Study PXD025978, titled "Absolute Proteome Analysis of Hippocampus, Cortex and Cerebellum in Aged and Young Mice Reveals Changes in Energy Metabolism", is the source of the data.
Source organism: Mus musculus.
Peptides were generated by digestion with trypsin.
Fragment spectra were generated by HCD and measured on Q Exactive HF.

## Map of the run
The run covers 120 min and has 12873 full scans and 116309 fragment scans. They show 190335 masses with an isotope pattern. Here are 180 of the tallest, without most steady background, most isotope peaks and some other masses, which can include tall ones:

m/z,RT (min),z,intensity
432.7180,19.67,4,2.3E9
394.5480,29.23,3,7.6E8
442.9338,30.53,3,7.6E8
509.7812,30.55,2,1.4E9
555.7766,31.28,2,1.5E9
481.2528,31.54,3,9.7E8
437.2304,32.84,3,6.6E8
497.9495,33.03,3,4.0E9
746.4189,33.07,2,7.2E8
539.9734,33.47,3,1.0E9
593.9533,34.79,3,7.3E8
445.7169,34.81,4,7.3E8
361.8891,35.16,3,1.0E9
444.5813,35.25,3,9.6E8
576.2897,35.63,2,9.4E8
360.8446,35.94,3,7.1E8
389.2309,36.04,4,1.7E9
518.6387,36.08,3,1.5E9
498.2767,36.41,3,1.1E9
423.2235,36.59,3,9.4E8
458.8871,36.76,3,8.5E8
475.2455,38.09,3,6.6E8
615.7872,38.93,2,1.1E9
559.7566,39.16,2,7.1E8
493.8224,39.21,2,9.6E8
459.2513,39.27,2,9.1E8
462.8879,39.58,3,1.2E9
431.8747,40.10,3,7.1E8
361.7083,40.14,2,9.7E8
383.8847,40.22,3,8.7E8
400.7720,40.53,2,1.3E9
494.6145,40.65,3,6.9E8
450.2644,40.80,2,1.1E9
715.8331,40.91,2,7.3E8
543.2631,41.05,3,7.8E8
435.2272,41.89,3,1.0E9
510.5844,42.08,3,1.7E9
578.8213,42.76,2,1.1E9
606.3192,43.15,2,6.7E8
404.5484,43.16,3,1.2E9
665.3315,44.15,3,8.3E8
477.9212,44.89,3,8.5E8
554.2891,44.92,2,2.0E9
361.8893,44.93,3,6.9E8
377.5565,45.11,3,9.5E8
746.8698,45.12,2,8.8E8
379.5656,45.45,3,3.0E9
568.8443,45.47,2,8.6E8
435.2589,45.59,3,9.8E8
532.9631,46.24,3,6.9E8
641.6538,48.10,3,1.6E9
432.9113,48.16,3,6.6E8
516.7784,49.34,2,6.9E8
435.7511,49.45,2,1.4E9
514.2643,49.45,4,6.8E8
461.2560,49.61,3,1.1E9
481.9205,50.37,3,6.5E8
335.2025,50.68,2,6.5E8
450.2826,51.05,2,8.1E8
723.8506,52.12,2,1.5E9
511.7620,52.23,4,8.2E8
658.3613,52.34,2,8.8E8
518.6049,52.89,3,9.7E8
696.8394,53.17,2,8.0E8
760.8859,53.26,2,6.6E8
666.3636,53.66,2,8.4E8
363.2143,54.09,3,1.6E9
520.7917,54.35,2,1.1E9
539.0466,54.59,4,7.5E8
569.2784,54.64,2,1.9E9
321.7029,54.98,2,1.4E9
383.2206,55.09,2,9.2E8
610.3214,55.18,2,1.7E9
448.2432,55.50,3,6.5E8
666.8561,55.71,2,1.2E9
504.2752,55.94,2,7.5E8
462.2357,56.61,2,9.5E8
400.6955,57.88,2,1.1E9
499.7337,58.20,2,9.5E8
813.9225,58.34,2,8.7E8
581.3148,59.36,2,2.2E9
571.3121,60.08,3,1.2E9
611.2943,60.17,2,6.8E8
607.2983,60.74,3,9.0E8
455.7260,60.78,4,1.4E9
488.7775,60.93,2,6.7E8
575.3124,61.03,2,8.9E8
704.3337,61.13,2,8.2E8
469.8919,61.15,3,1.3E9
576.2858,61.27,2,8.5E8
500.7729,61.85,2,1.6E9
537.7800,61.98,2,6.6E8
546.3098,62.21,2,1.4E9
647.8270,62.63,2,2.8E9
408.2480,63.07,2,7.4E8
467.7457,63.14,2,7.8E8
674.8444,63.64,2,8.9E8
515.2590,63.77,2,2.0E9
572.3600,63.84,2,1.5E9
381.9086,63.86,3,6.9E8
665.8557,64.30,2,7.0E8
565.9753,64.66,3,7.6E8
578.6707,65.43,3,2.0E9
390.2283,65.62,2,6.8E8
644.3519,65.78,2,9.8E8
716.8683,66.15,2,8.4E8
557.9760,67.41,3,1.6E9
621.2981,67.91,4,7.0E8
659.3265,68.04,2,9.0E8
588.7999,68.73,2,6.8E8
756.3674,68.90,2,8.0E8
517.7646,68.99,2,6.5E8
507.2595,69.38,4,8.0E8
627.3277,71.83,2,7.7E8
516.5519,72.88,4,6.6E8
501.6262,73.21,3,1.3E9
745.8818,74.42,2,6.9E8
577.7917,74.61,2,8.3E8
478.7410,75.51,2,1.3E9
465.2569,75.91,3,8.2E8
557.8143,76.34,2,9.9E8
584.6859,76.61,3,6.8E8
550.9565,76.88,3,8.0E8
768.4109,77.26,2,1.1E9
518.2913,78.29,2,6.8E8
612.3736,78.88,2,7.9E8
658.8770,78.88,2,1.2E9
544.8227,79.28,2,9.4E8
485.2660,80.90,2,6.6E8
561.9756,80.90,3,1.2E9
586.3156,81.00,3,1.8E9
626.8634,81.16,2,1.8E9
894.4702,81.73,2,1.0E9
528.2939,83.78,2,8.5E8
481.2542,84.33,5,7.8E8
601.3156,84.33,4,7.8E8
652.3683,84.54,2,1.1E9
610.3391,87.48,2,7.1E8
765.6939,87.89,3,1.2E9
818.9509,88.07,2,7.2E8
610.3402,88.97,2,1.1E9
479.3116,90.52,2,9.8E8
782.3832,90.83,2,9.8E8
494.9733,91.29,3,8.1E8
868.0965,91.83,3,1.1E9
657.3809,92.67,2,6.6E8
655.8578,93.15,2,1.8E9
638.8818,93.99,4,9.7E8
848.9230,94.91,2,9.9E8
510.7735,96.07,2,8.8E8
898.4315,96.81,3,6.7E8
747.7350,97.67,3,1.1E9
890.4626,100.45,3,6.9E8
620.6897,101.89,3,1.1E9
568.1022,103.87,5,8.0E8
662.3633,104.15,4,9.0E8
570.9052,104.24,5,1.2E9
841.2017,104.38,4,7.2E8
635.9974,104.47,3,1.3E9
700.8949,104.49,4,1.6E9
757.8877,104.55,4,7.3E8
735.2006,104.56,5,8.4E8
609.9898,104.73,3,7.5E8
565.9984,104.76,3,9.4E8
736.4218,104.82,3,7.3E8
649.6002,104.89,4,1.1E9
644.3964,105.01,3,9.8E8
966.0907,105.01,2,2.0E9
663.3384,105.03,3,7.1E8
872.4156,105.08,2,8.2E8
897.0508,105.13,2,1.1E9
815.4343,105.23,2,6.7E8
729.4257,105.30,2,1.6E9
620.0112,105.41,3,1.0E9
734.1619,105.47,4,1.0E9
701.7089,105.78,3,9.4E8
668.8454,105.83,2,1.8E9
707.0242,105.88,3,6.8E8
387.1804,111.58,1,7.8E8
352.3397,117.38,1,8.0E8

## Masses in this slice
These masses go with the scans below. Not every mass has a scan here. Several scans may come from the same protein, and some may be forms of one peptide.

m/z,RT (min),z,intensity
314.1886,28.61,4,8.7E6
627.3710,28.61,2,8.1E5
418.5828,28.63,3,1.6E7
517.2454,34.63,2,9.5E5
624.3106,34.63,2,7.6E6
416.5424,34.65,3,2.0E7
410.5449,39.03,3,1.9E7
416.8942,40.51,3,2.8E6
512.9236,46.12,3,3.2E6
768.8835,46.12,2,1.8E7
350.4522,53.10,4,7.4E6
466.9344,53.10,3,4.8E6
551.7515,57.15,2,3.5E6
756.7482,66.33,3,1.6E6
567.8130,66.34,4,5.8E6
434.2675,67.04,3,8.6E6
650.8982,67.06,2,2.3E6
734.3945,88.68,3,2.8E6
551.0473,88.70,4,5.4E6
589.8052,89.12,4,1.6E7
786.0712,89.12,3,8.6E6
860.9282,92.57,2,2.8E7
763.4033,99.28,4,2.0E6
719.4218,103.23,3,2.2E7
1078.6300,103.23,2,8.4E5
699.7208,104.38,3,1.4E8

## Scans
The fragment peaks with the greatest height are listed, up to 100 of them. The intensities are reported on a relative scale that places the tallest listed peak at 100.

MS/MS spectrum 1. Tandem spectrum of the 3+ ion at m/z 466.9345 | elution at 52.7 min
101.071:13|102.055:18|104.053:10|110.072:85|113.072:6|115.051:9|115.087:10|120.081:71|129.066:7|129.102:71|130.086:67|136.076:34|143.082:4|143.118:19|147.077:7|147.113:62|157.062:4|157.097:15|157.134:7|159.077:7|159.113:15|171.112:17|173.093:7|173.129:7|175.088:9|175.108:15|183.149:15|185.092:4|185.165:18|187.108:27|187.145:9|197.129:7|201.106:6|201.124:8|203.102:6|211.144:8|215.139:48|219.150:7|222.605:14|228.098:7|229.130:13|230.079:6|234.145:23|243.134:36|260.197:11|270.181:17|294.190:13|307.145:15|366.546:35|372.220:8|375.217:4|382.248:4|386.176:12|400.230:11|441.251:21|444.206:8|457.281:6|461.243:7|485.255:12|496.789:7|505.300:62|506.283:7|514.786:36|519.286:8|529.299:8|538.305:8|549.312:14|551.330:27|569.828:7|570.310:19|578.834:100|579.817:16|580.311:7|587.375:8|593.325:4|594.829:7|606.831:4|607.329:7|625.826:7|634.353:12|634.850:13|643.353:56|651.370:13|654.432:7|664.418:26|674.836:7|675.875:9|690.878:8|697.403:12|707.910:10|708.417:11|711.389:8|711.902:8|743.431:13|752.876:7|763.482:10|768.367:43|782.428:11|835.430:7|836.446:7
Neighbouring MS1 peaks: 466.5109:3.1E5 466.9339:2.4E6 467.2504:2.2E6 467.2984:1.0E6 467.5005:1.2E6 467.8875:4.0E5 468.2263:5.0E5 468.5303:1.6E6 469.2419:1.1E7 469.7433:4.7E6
Assignment: IEFPLPDRRQK (confidence 0.99)
Source protein: 26S proteasome regulatory subunit 6B (Psmc4, P54775)
Identified fragments: 147.113 [y1] | 587.375 [y4] | 294.190 [y4^2+] | 400.230 [y6^2+] | 505.300 [y8^2+] | 578.834 [y9^2+] | 643.353 [y10^2+] | 243.134 [b2] | 129.102 [y1-H2O] | 130.086 [y1-NH3] | 782.428 [y6-NH3] | 496.789 [y8-NH3^2+] | 569.828 [y9-H2O^2+] | 634.353 [y10-H2O^2+] | 215.139 [a2] | 101.071 [immonium Q] | 102.055 [immonium E] | 120.081 [immonium F] | 634.850 [y10-H2O^2+ isotope]
Further peaks fit a co-eluting peptide: GGDRVPADLRIISAHGCK/4 at m/z 467.00, with 115.051 [b2] | 230.079 [b3] | 307.145 [y3] | 386.176 [b4] | 444.206 [y4] | 768.367 [b8]

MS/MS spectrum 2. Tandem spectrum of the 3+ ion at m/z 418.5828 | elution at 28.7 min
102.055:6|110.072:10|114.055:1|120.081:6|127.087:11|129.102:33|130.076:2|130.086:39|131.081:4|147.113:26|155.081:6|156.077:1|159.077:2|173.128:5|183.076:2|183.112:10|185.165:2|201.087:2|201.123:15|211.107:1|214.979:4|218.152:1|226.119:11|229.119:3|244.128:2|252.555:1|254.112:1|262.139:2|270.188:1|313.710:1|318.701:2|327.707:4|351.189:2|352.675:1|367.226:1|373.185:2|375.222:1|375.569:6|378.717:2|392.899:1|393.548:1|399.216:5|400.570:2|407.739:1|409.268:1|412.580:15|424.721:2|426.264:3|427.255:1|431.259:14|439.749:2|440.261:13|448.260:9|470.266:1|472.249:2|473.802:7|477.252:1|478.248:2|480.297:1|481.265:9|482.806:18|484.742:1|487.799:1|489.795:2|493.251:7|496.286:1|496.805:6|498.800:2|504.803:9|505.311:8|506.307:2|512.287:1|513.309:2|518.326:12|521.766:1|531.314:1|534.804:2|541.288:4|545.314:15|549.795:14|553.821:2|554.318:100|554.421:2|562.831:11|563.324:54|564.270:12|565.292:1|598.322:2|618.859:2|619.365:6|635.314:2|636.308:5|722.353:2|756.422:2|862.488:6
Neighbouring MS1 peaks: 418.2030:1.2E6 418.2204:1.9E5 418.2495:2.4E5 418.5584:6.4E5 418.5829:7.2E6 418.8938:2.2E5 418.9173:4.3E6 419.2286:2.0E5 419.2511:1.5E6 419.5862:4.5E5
Assignment: EVIRRPQIDK (confidence 0.99)
Source protein: Thioredoxin-related transmembrane protein 2 (Tmx2, Q9D710)
Identified fragments: 147.113 [y1] | 262.139 [y2] | 375.222 [y3] | 756.422 [y6] | 378.717 [y6^2+] | 513.309 [y8^2+] | 375.569 [y9^3+] | 229.119 [b2] | 327.707 [b5^2+] | 440.261 [b7^2+] | 496.805 [b8^2+] | 554.318 [b9^2+] | 129.102 [y1-H2O] | 130.086 [y1-NH3] | 244.128 [y2-H2O] | 448.260 [y7-NH3^2+] | 504.803 [y8-NH3^2+] | 211.107 [b2-H2O] | 480.297 [b4-H2O] | 318.701 [b5-H2O^2+] | 367.226 [b6-H2O^2+] | 862.488 [b7-NH3] | 431.259 [b7-H2O^2+] | 487.799 [b8-H2O^2+] | 545.314 [b9-H2O^2+] | 102.055 [a1] | 201.123 [a2] | 412.580 [prec-H2O^3+] | 226.119 [int PQ]

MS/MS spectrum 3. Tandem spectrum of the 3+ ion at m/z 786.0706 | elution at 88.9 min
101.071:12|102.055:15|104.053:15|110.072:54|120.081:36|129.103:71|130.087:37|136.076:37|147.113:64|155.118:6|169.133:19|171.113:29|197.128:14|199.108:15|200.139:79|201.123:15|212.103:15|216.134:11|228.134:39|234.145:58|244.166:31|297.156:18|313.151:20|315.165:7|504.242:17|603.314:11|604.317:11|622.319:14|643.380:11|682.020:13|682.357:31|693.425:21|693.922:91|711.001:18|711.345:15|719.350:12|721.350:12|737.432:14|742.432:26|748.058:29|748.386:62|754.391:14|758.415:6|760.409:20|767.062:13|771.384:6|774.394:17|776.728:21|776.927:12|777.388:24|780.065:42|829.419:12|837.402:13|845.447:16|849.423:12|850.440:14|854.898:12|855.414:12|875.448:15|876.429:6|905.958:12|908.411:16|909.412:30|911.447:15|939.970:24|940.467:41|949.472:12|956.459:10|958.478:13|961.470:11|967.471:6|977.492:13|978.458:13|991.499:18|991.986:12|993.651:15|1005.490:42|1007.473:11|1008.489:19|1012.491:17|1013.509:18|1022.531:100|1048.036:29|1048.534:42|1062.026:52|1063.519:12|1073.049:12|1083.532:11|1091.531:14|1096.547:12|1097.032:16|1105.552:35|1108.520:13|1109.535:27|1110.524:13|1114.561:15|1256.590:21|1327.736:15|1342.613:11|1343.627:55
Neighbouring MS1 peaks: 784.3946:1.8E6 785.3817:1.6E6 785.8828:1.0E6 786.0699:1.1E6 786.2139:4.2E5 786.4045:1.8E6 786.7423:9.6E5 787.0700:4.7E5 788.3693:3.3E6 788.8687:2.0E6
Assignment: GGPTPQEAIQRLRDTEEMLSK (confidence 0.99)
Source protein: Charged multivesicular body protein 4b (Chmp4b, Q9D8B3)
Identified fragments: 147.113 [y1] | 234.145 [y2] | 837.402 [y7] | 845.447 [y14^2+] | 1022.531 [y17^2+] | 1073.049 [y18^2+] | 748.058 [y19^3+] | 767.062 [y20^3+] | 212.103 [b3] | 313.151 [b4] | 760.409 [b14^2+] | 875.448 [b16^2+] | 939.970 [b17^2+] | 1005.490 [b18^2+] | 1062.026 [b19^2+] | 1105.552 [b20^2+] | 129.103 [y1-H2O] | 130.087 [y1-NH3] | 216.134 [y2-H2O] | 961.470 [b10-H2O] | 1096.547 [b20-H2O^2+] | 1097.032 [b20-NH3^2+] | 780.065 [prec-H2O^3+] | 101.071 [immonium Q] | 102.055 [immonium E] | 104.053 [immonium M] | 748.386 [y19^3+ isotope] | 940.467 [b17^2+ isotope]

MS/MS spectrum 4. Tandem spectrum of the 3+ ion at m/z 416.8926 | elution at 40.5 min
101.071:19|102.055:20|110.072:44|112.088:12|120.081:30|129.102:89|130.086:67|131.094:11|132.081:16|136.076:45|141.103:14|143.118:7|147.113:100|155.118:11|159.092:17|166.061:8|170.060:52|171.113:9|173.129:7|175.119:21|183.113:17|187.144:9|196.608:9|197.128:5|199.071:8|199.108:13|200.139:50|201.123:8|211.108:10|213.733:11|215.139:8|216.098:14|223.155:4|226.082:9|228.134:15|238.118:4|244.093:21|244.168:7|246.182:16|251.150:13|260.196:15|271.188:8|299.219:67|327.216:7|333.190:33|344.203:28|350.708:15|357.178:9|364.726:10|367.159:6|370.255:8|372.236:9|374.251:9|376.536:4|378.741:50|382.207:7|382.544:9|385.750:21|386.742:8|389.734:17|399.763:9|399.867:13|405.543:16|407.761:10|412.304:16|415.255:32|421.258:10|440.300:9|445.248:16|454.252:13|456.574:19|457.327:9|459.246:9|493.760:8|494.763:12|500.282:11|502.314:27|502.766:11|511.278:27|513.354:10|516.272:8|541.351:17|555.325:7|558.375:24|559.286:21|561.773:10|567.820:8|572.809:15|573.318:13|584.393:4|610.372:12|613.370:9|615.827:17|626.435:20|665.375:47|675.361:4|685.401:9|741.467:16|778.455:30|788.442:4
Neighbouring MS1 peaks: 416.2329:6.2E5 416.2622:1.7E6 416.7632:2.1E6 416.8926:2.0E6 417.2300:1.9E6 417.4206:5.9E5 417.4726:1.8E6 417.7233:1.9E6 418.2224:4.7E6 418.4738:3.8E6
Assignment: NLNELYQRAK (confidence 0.90)
Source protein: Thioredoxin-related transmembrane protein 2 (Tmx2, Q9D710)
Identified fragments: 147.113 [y1] | 374.251 [y3] | 502.314 [y4] | 665.375 [y5] | 333.190 [y5^2+] | 778.455 [y6] | 389.734 [y6^2+] | 454.252 [y7^2+] | 511.278 [y8^2+] | 567.820 [y9^2+] | 228.134 [b2] | 516.272 [b8^2+] | 129.102 [y1-H2O] | 130.086 [y1-NH3] | 201.123 [y2-NH3] | 445.248 [y7-H2O^2+] | 502.766 [y8-NH3^2+] | 211.108 [b2-NH3] | 200.139 [a2] | 357.178 [int LNE] | 101.071 [immonium Q] | 102.055 [immonium E] | 112.088 [immonium R-NH3] | 136.076 [immonium Y]

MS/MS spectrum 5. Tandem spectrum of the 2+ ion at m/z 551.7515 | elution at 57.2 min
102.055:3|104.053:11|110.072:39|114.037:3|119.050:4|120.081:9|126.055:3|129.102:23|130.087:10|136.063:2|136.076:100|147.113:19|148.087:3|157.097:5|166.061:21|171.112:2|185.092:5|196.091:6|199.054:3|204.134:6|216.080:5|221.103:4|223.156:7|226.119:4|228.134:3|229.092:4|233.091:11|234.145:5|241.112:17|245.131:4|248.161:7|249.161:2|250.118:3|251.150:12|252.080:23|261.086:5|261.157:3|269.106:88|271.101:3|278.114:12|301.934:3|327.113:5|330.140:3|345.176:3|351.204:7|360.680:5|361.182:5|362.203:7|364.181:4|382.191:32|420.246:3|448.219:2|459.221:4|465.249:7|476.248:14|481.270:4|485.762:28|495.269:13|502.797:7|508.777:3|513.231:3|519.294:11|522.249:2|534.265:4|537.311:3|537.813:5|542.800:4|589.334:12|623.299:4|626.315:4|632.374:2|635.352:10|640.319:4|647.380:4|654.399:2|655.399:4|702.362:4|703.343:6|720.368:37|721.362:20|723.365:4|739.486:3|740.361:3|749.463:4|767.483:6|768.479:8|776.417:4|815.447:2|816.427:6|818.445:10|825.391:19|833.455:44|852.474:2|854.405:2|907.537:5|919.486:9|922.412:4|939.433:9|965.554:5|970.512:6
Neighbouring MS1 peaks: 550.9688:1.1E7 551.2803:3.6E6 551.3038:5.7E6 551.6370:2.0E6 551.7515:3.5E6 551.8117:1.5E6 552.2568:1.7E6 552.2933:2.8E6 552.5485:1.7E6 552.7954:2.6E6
Assignment: YNCSGLNFGK (confidence 0.99)
Source protein: Thioredoxin-related transmembrane protein 2 (Tmx2, Q9D710)
Identified fragments: 147.113 [y1] | 204.134 [y2] | 351.204 [y3] | 465.249 [y4] | 635.352 [y6] | 825.391 [y8] | 939.433 [y9] | 278.114 [b2] | 129.102 [y1-H2O] | 130.087 [y1-NH3] | 448.219 [y4-NH3] | 922.412 [y9-NH3] | 261.086 [b2-NH3] | 250.118 [a2] | 120.081 [immonium F] | 136.076 [immonium Y]

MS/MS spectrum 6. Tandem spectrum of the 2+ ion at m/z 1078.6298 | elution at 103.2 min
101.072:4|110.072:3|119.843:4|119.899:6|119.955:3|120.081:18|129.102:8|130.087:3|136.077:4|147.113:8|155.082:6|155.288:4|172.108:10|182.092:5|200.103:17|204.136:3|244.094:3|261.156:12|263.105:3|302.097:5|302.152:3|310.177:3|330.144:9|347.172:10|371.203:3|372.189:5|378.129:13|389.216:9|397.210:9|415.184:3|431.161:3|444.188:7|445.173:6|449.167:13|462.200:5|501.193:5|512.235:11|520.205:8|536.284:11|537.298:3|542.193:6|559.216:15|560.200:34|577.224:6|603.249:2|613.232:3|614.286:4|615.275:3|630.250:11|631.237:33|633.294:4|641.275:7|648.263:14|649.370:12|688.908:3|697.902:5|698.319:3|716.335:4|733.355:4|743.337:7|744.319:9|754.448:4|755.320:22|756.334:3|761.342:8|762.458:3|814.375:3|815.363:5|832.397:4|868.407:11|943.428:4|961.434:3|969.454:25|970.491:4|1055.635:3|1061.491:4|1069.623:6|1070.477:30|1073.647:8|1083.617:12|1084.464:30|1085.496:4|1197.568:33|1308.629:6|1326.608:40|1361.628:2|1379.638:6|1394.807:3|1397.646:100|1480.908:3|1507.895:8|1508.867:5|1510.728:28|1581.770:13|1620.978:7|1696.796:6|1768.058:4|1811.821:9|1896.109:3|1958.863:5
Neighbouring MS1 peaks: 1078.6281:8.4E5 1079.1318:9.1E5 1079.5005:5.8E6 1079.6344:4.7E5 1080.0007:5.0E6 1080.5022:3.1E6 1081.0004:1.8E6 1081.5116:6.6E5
Assignment: VSTSPLTRQLPTLILFQGGK (confidence 0.90)
Source protein: Thioredoxin-related transmembrane protein 2 (Tmx2, Q9D710)
Identified fragments: 147.113 [y1] | 204.136 [y2] | 261.156 [y3] | 389.216 [y4] | 536.284 [y5] | 649.370 [y6] | 762.458 [y7] | 1073.647 [y10] | 1083.617 [b10] | 1394.807 [b13] | 697.902 [b13^2+] | 1507.895 [b14] | 754.448 [b14^2+] | 1620.978 [b15] | 1768.058 [b16] | 1896.109 [b17] | 129.102 [y1-H2O] | 130.087 [y1-NH3] | 371.203 [y4-H2O] | 372.189 [y4-NH3] | 1055.635 [y10-H2O] | 688.908 [b13-H2O^2+] | 1069.623 [prec-H2O^2+] | 101.072 [immonium Q] | 120.081 [immonium F]
Further peaks fit a co-eluting peptide: QAFDDAIAELDTLNEDSYK/2 at m/z 1079.50, with 200.103 [b2] | 310.177 [y2] | 347.172 [b3] | 397.210 [y3] | 462.200 [b4] | 512.235 [y4] | 577.224 [b5] | 648.263 [b6] | 755.320 [y6] | 868.407 [y7] | 961.434 [b9] | 969.454 [y8] | 1197.568 [y10] | 1326.608 [y11] | 1397.646 [y12] | 1510.728 [y13] | 1581.770 [y14] | 1696.796 [y15] | 1811.821 [y16]

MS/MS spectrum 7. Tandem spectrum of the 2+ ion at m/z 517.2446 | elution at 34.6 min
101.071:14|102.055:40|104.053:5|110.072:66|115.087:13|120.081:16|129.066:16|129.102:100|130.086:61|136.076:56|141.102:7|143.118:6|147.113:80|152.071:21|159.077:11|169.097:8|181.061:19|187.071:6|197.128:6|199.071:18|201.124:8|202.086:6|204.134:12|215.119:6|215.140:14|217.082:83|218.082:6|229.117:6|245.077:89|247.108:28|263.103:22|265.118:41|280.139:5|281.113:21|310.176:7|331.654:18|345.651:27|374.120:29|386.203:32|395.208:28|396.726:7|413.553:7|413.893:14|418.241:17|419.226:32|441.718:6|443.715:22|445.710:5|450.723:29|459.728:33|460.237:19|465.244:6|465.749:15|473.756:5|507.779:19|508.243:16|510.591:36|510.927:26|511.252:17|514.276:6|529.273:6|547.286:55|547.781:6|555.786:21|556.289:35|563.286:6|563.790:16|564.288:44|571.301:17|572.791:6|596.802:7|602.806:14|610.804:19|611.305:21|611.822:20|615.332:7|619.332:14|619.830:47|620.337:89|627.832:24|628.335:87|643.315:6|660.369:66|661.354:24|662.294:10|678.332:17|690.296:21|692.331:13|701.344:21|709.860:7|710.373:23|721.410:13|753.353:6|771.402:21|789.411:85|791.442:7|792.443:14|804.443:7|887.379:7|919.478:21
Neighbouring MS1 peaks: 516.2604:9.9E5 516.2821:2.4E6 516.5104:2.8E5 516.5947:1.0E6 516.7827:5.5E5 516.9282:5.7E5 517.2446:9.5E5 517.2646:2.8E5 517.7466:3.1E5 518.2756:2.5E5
Assignment: DEELERDK (confidence 0.99)
Source protein: Thioredoxin-related transmembrane protein 2 (Tmx2, Q9D710)
Identified fragments: 147.113 [y1] | 418.241 [y3] | 547.286 [y4] | 660.369 [y5] | 789.411 [y6] | 395.208 [y6^2+] | 459.728 [y7^2+] | 245.077 [b2] | 374.120 [b3] | 887.379 [b7] | 129.102 [y1-H2O] | 130.086 [y1-NH3] | 529.273 [y4-H2O] | 771.402 [y6-H2O] | 386.203 [y6-H2O^2+] | 450.723 [y7-H2O^2+] | 217.082 [a2] | 508.243 [prec-H2O^2+] | 102.055 [immonium E]

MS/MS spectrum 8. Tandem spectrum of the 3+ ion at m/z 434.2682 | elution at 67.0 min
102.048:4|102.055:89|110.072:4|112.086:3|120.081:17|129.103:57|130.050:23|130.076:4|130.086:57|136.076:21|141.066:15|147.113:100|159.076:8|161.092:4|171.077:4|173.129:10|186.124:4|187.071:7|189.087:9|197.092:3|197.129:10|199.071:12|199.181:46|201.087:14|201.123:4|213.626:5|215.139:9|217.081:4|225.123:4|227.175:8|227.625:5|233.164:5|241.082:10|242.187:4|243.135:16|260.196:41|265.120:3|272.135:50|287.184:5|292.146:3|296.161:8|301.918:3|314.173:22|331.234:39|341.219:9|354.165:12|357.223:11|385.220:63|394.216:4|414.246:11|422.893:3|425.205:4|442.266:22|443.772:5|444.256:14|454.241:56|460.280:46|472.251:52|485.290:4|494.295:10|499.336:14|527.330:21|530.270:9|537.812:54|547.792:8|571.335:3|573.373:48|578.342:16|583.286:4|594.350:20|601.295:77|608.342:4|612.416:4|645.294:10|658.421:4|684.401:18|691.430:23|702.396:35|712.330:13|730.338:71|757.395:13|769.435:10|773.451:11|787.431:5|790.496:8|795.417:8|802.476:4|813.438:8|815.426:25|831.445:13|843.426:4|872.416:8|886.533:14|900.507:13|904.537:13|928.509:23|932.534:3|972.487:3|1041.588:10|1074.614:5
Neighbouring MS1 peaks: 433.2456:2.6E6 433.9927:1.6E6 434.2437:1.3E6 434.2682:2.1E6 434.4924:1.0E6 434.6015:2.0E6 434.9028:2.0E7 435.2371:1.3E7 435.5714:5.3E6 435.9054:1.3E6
Assignment: ILSTIDRELLK (confidence 0.99)
Source protein: 26S proteasome regulatory subunit 6B (Psmc4, P54775)
Identified fragments: 147.113 [y1] | 260.196 [y2] | 658.421 [y5] | 773.451 [y6] | 886.533 [y7] | 443.772 [y7^2+] | 494.295 [y8^2+] | 1074.614 [y9] | 537.812 [y9^2+] | 594.350 [y10^2+] | 227.175 [b2] | 928.509 [b8] | 1041.588 [b9] | 129.103 [y1-H2O] | 130.086 [y1-NH3] | 242.187 [y2-H2O] | 199.181 [a2] | 385.220 [int IDR] | 102.055 [immonium E] | 112.086 [immonium R-NH3]

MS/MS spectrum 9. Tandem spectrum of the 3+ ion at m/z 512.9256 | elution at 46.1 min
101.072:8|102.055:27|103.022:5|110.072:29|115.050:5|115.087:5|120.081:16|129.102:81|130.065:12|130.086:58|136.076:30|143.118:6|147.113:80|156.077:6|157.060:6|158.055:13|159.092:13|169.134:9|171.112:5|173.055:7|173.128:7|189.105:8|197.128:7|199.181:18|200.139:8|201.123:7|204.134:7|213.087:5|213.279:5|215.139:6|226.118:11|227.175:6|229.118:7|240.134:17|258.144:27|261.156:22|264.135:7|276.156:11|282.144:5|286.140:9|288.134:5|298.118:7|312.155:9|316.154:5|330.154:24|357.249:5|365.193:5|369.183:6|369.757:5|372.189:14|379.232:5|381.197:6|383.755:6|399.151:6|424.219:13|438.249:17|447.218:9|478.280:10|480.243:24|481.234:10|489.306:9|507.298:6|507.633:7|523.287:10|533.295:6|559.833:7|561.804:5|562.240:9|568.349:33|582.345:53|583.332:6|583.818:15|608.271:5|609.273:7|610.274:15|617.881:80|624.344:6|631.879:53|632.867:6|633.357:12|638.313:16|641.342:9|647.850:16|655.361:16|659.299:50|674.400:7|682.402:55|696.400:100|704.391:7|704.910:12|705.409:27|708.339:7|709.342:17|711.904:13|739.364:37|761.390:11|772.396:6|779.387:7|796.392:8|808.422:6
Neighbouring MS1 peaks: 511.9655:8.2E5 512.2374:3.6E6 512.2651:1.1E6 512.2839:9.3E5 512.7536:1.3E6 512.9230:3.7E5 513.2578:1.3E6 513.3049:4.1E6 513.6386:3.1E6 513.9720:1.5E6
Assignment: PVDPAPTTVPDGENK (confidence 0.99)
Source protein: Thioredoxin-related transmembrane protein 2 (Tmx2, Q9D710)
Identified fragments: 147.113 [y1] | 261.156 [y2] | 447.218 [y4] | 562.240 [y5] | 659.299 [y6] | 330.154 [y6^2+] | 197.128 [b2] | 312.155 [b3] | 480.243 [b5] | 779.387 [b8] | 129.102 [y1-H2O] | 130.086 [y1-NH3] | 372.189 [y3-H2O] | 761.390 [b8-H2O] | 169.134 [a2] | 399.151 [int PDGE] | 102.055 [immonium E]

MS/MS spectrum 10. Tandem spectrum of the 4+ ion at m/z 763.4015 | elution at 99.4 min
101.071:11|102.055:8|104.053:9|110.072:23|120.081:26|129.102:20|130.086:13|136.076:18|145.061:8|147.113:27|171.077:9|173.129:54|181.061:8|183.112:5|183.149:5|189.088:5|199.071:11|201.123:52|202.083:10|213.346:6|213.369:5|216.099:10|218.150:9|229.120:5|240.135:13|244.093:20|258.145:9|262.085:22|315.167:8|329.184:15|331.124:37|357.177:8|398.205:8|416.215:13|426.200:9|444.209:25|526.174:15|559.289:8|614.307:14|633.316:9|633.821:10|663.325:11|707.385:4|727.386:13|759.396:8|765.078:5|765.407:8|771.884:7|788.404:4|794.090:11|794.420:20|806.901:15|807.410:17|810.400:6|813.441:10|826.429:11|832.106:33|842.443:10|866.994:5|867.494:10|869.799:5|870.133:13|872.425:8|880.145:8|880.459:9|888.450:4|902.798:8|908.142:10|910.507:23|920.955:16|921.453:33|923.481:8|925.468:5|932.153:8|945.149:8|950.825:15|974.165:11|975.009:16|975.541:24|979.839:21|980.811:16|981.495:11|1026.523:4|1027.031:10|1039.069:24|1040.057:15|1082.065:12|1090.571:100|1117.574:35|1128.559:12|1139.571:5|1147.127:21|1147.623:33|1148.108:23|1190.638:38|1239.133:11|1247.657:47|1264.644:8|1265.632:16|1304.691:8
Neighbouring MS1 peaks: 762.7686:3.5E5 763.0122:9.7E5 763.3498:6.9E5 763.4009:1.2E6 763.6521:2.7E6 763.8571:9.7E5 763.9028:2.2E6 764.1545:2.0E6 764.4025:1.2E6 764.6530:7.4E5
Assignment: ISGADINSICQESGMLAVRENRYIVLAK (confidence 0.99)
Source protein: 26S proteasome regulatory subunit 6B (Psmc4, P54775)
Identified fragments: 147.113 [y1] | 218.150 [y2] | 866.994 [y15^2+] | 910.507 [y16^2+] | 1039.069 [y18^2+] | 1090.571 [y19^2+] | 727.386 [y19^3+] | 1147.127 [y20^2+] | 765.078 [y20^3+] | 1190.638 [y21^2+] | 794.090 [y21^3+] | 1247.657 [y22^2+] | 832.106 [y22^3+] | 869.799 [y23^3+] | 908.142 [y24^3+] | 950.825 [y26^3+] | 979.839 [y27^3+] | 201.123 [b2] | 258.145 [b3] | 329.184 [b4] | 444.209 [b5] | 945.149 [b26^3+] | 129.102 [y1-H2O] | 130.086 [y1-NH3] | 1082.065 [y19-NH3^2+] | 1239.133 [y22-NH3^2+] | 183.112 [b2-H2O] | 240.135 [b3-H2O] | 426.200 [b5-H2O] | 173.129 [a2] | 416.215 [a5] | 145.061 [int SG] | 202.083 [int NS] | 216.099 [int SGA] | 229.120 [int DI] | 244.093 [int EN] | 315.167 [int INS] | 331.124 [int SGAD] | 357.177 [int GADI] | 101.071 [immonium Q] | 102.055 [immonium E] | 104.053 [immonium M] | 136.076 [immonium Y] | 765.407 [y20^3+ isotope] | 794.420 [y21^3+ isotope] | 867.494 [y15^2+ isotope] | 870.133 [y23^3+ isotope] | 1147.623 [y20^2+ isotope]

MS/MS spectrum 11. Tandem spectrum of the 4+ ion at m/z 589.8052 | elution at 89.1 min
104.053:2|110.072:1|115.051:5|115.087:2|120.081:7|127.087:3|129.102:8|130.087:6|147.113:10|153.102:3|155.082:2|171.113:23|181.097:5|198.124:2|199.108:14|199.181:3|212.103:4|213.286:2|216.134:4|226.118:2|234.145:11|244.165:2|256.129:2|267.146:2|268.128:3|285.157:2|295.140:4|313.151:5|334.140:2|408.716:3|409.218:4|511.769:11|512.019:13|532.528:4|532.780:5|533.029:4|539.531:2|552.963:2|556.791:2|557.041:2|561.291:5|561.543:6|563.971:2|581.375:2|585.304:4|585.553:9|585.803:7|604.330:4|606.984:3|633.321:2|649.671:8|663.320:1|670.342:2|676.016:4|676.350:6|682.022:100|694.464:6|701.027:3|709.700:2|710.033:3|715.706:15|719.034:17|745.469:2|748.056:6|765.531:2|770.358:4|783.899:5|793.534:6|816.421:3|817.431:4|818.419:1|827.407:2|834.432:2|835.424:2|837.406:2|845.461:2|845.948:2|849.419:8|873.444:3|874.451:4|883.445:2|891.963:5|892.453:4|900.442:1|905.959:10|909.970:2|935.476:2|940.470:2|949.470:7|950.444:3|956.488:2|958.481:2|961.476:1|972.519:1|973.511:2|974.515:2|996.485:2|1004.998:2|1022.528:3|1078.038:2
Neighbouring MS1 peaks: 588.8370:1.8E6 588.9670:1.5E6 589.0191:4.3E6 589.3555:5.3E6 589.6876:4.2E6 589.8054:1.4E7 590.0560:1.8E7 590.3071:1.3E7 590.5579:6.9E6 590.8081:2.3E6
The same neutral mass as scan 3, at another charge and at about the same time. The peaks in common include that scan's b3, b4, y1, y2, y7, y14^2+, y17^2+ and y19^3+.
Assignment: GGPTPQEAIQRLRDTEEMLSK (confidence 0.90)
Source protein: Charged multivesicular body protein 4b (Chmp4b, Q9D8B3)
Identified fragments: 147.113 [y1] | 234.145 [y2] | 837.406 [y7] | 845.461 [y14^2+] | 563.971 [y14^3+] | 909.970 [y15^2+] | 606.984 [y15^3+] | 649.671 [y16^3+] | 1022.528 [y17^2+] | 682.022 [y17^3+] | 715.706 [y18^3+] | 748.056 [y19^3+] | 561.291 [y19^4+] | 115.051 [b2] | 212.103 [b3] | 313.151 [b4] | 129.102 [y1-H2O] | 130.087 [y1-NH3] | 216.134 [y2-H2O] | 295.140 [b4-H2O] | 961.476 [b10-H2O] | 996.485 [b18-H2O^2+] | 285.157 [a4] | 585.304 [prec-H2O^4+] | 585.553 [prec-NH3^4+] | 127.087 [int GP-CO] | 155.082 [int GP] | 171.113 [int PT-CO] | 181.097 [int PT-H2O] | 198.124 [int PQ-CO] | 199.108 [int PT] | 226.118 [int PQ] | 256.129 [int GPT] | 104.053 [immonium M] | 561.543 [y19^4+ isotope] | 585.803 [prec-NH3^4+ isotope]
Further peaks fit a co-eluting peptide: RPTILLVVGPAEQFPK/3 at m/z 589.02, with 244.165 [y2] | 581.375 [b5] | 694.464 [b6] | 793.534 [b7] | 816.421 [y7] | 873.444 [y8] | 972.519 [y9]

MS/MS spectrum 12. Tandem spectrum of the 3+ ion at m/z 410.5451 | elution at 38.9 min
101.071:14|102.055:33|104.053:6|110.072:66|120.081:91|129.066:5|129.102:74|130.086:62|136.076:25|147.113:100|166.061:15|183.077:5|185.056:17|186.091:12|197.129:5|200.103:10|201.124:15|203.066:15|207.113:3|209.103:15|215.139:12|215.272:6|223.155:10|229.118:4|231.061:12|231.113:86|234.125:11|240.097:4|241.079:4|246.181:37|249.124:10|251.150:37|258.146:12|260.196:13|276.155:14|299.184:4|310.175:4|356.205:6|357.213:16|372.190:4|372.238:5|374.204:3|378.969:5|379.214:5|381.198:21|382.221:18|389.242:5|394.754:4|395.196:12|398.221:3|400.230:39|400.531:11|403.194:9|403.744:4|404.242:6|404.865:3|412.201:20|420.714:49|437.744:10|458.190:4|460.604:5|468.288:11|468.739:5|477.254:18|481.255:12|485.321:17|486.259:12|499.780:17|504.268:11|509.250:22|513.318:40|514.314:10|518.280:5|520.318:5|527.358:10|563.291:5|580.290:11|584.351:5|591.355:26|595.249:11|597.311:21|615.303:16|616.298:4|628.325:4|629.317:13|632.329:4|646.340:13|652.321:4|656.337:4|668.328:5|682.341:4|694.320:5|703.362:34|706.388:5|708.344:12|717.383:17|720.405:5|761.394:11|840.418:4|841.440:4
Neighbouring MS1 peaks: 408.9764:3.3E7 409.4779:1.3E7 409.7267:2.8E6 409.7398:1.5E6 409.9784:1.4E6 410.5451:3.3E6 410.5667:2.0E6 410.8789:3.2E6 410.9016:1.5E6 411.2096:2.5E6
Assignment: EFLHAQEEVK (confidence 0.99)
Source protein: 26S proteasome regulatory subunit 6B (Psmc4, P54775)
Identified fragments: 147.113 [y1] | 246.181 [y2] | 504.268 [y4] | 632.329 [y5] | 703.362 [y6] | 840.418 [y7] | 420.714 [y7^2+] | 477.254 [y8^2+] | 129.102 [y1-H2O] | 130.086 [y1-NH3] | 357.213 [y3-H2O] | 486.259 [y4-H2O] | 615.303 [y5-NH3] | 412.201 [y7-NH3^2+] | 468.739 [y8-NH3^2+] | 372.190 [b3-H2O] | 509.250 [b4-H2O] | 580.290 [b5-H2O] | 708.344 [b6-H2O] | 102.055 [a1] | 249.124 [a2] | 404.865 [prec-NH3^3+] | 200.103 [int AQ] | 201.124 [int EV-CO] | 209.103 [int HA] | 223.155 [int LH-CO] | 229.118 [int EV] | 251.150 [int LH] | 398.221 [int FLH] | 458.190 [int AQEE] | 101.071 [immonium Q] | 110.072 [immonium H] | 120.081 [immonium F]

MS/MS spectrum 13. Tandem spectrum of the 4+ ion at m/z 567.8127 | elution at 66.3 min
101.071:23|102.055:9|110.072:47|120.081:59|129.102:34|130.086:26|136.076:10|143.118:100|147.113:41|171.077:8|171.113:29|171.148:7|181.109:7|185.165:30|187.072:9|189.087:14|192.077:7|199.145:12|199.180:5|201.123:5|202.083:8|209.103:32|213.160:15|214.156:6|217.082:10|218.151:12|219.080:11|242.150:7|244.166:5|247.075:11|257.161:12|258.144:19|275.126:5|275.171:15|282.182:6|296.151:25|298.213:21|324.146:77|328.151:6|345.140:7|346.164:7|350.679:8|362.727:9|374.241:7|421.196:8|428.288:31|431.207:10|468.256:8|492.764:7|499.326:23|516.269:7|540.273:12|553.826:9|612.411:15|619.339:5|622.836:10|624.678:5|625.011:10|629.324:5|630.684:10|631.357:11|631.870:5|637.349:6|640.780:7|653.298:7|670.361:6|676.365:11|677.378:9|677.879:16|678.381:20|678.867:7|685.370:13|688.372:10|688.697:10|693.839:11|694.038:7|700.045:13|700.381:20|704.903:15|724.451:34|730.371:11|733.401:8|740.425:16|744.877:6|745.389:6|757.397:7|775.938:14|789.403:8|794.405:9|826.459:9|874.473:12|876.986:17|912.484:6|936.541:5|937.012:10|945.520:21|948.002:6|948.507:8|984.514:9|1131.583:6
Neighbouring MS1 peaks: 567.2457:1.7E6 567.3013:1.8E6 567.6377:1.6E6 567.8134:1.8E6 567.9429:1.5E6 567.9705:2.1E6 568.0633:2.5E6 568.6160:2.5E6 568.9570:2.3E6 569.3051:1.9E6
Assignment: AVAHHTTAAFIRVVGSEFVQK (confidence 0.99)
Source protein: 26S proteasome regulatory subunit 6B (Psmc4, P54775)
Identified fragments: 147.113 [y1] | 275.171 [y2] | 374.241 [y3] | 794.405 [y7] | 704.903 [y12^2+] | 740.425 [y13^2+] | 775.938 [y14^2+] | 826.459 [y15^2+] | 876.986 [y16^2+] | 945.520 [y17^2+] | 630.684 [y17^3+] | 676.365 [y18^3+] | 700.045 [y19^3+] | 171.113 [b2] | 242.150 [b3] | 516.269 [b5] | 789.403 [b8] | 874.473 [b17^2+] | 948.002 [b18^2+] | 129.102 [y1-H2O] | 130.086 [y1-NH3] | 257.161 [y2-H2O] | 258.144 [y2-NH3] | 937.012 [y17-NH3^2+] | 350.679 [b7-H2O^2+] | 143.118 [a2] | 214.156 [a3] | 346.164 [int AHH] | 101.071 [immonium Q] | 102.055 [immonium E] | 110.072 [immonium H] | 120.081 [immonium F] | 700.381 [y19^3+ isotope] | 948.507 [b18^2+ isotope]

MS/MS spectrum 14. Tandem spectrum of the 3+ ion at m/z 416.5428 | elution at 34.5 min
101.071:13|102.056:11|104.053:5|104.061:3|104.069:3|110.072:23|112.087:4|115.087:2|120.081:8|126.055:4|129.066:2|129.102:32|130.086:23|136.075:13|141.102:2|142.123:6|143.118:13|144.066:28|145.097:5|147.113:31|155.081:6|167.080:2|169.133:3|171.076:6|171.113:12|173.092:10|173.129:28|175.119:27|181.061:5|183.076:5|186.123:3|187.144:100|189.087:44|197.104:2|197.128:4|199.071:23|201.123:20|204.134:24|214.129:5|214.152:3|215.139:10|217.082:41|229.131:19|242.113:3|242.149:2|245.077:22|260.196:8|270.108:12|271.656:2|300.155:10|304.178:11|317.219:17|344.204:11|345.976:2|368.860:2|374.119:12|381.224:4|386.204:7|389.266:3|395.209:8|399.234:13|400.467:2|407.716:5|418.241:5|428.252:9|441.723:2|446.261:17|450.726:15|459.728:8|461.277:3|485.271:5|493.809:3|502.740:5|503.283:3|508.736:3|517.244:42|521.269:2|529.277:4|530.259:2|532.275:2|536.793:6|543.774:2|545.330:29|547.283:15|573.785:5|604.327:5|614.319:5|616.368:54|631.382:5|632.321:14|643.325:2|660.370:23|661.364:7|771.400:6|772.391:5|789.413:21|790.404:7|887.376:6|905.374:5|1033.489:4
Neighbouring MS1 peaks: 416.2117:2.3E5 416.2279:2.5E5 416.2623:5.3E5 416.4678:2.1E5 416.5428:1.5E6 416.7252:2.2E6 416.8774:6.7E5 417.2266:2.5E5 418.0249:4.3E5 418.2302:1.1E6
Compared with scan 7, this peptide measures about 214.13 Da heavier. Recurring here: that scan's y1, y3, y4, y5, y6, y6^2+ and y7^2+.
Assignment: TIDEELERDK (confidence 0.99)
Source protein: Thioredoxin-related transmembrane protein 2 (Tmx2, Q9D710)
Identified fragments: 147.113 [y1] | 418.241 [y3] | 547.283 [y4] | 660.370 [y5] | 789.413 [y6] | 395.209 [y6^2+] | 459.728 [y7^2+] | 1033.489 [y8] | 517.244 [y8^2+] | 573.785 [y9^2+] | 215.139 [b2] | 129.102 [y1-H2O] | 130.086 [y1-NH3] | 529.277 [y4-H2O] | 530.259 [y4-NH3] | 771.400 [y6-H2O] | 772.391 [y6-NH3] | 386.204 [y6-H2O^2+] | 450.726 [y7-H2O^2+] | 197.128 [b2-H2O] | 187.144 [a2] | 374.119 [int DEE] | 381.224 [int LER-H2O] | 399.234 [int LER] | 102.056 [immonium E] | 112.087 [immonium R-NH3]

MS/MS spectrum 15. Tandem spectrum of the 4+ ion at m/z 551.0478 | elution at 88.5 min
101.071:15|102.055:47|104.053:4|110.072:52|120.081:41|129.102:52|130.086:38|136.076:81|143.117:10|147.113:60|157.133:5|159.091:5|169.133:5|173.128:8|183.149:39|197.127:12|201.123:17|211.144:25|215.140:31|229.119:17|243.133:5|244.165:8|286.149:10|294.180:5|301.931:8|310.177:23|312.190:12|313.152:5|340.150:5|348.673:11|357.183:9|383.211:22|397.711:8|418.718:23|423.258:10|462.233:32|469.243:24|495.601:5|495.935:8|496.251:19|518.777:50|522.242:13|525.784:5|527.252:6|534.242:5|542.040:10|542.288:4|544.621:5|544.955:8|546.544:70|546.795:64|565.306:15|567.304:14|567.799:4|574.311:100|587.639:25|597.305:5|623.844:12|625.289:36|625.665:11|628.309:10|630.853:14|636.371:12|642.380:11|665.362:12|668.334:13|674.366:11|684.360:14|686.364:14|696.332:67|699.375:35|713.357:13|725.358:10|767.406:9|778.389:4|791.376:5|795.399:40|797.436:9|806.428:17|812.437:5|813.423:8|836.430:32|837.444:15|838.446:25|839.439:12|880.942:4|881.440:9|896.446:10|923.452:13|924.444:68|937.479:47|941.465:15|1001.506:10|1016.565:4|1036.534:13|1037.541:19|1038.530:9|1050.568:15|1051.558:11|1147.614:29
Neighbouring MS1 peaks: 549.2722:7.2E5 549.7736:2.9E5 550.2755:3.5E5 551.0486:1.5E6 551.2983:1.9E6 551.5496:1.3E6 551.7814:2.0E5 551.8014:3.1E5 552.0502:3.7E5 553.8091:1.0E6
Assignment: QEVREAVELPLTHFELYK (confidence 0.99)
Source protein: 26S proteasome regulatory subunit 6B (Psmc4, P54775)
Identified fragments: 147.113 [y1] | 310.177 [y2] | 423.258 [y3] | 699.375 [y5] | 836.430 [y6] | 418.718 [y6^2+] | 937.479 [y7] | 469.243 [y7^2+] | 1050.568 [y8] | 525.784 [y8^2+] | 1147.614 [y9] | 574.311 [y9^2+] | 383.211 [y9^3+] | 630.853 [y10^2+] | 713.357 [b6] | 812.437 [b7] | 941.465 [b8] | 129.102 [y1-H2O] | 130.086 [y1-NH3] | 565.306 [y9-H2O^2+] | 686.364 [y11-H2O^2+] | 340.150 [b3-NH3] | 496.251 [b4-NH3] | 625.289 [b5-NH3] | 313.152 [b5-NH3^2+] | 696.332 [b6-NH3] | 348.673 [b6-NH3^2+] | 795.399 [b7-NH3] | 397.711 [b7-H2O^2+] | 923.452 [b8-H2O] | 924.444 [b8-NH3] | 462.233 [b8-H2O^2+] | 1036.534 [b9-H2O] | 518.777 [b9-H2O^2+] | 567.304 [b10-H2O^2+] | 567.799 [b10-NH3^2+] | 623.844 [b11-H2O^2+] | 674.366 [b12-H2O^2+] | 880.942 [b15-H2O^2+] | 881.440 [b15-NH3^2+] | 101.071 [a1] | 546.544 [prec-H2O^4+] | 546.795 [prec-NH3^4+] | 183.149 [int LP-CO] | 197.127 [int LT-H2O] | 201.123 [int EV-CO] | 211.144 [int LP] | 215.140 [int LT] | 229.119 [int EV] | 243.133 [int EL] | 286.149 [int RE] | 294.180 [int PLT-H2O] | 312.190 [int PLT] | 725.358 [int PLTHFE] | 102.055 [immonium E] | 110.072 [immonium H] | 120.081 [immonium F] | 136.076 [immonium Y]

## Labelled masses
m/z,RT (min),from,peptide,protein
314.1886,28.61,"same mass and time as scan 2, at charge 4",EVIRRPQIDK,Tmx2
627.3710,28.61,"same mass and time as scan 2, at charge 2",EVIRRPQIDK,Tmx2
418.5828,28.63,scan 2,EVIRRPQIDK,Tmx2
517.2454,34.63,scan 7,DEELERDK,Tmx2
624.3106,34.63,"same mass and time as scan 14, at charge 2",TIDEELERDK,Tmx2
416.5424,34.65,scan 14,TIDEELERDK,Tmx2
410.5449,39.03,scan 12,EFLHAQEEVK,Psmc4
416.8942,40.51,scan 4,NLNELYQRAK,Tmx2
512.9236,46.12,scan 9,PVDPAPTTVPDGENK,Tmx2
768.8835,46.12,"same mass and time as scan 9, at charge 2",PVDPAPTTVPDGENK,Tmx2
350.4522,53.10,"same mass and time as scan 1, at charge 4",IEFPLPDRRQK,Psmc4
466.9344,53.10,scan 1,IEFPLPDRRQK,Psmc4
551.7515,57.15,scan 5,YNCSGLNFGK,Tmx2
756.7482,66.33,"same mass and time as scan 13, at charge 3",AVAHHTTAAFIRVVGSEFVQK,Psmc4
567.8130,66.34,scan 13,AVAHHTTAAFIRVVGSEFVQK,Psmc4
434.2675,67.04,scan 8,ILSTIDRELLK,Psmc4
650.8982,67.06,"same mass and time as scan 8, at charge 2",ILSTIDRELLK,Psmc4
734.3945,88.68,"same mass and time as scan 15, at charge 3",QEVREAVELPLTHFELYK,Psmc4
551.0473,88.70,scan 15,QEVREAVELPLTHFELYK,Psmc4
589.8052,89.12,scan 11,GGPTPQEAIQRLRDTEEMLSK,Chmp4b
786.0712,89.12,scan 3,GGPTPQEAIQRLRDTEEMLSK,Chmp4b
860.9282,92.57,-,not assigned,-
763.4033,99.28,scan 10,ISGADINSICQESGMLAVRENRYIVLAK,Psmc4
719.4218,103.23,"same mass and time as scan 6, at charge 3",VSTSPLTRQLPTLILFQGGK,Tmx2
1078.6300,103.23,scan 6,VSTSPLTRQLPTLILFQGGK,Tmx2
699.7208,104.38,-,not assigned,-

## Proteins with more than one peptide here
- Scans 1, 8, 10, 12, 13 and 15: 6 peptides of 26S proteasome regulatory subunit 6B (Psmc4, P54775). These scans cover residues 71-80, 115-125, 175-192, 218-238, 331-341 and 370-397 of its 418 residues.
- Scans 2, 4, 5, 6, 7, 9 and 14: 7 peptides of Thioredoxin-related transmembrane protein 2 (Tmx2, Q9D710). These scans cover residues 145-154, 184-193, 208-237, 256-265 and 278-292 of its 295 residues.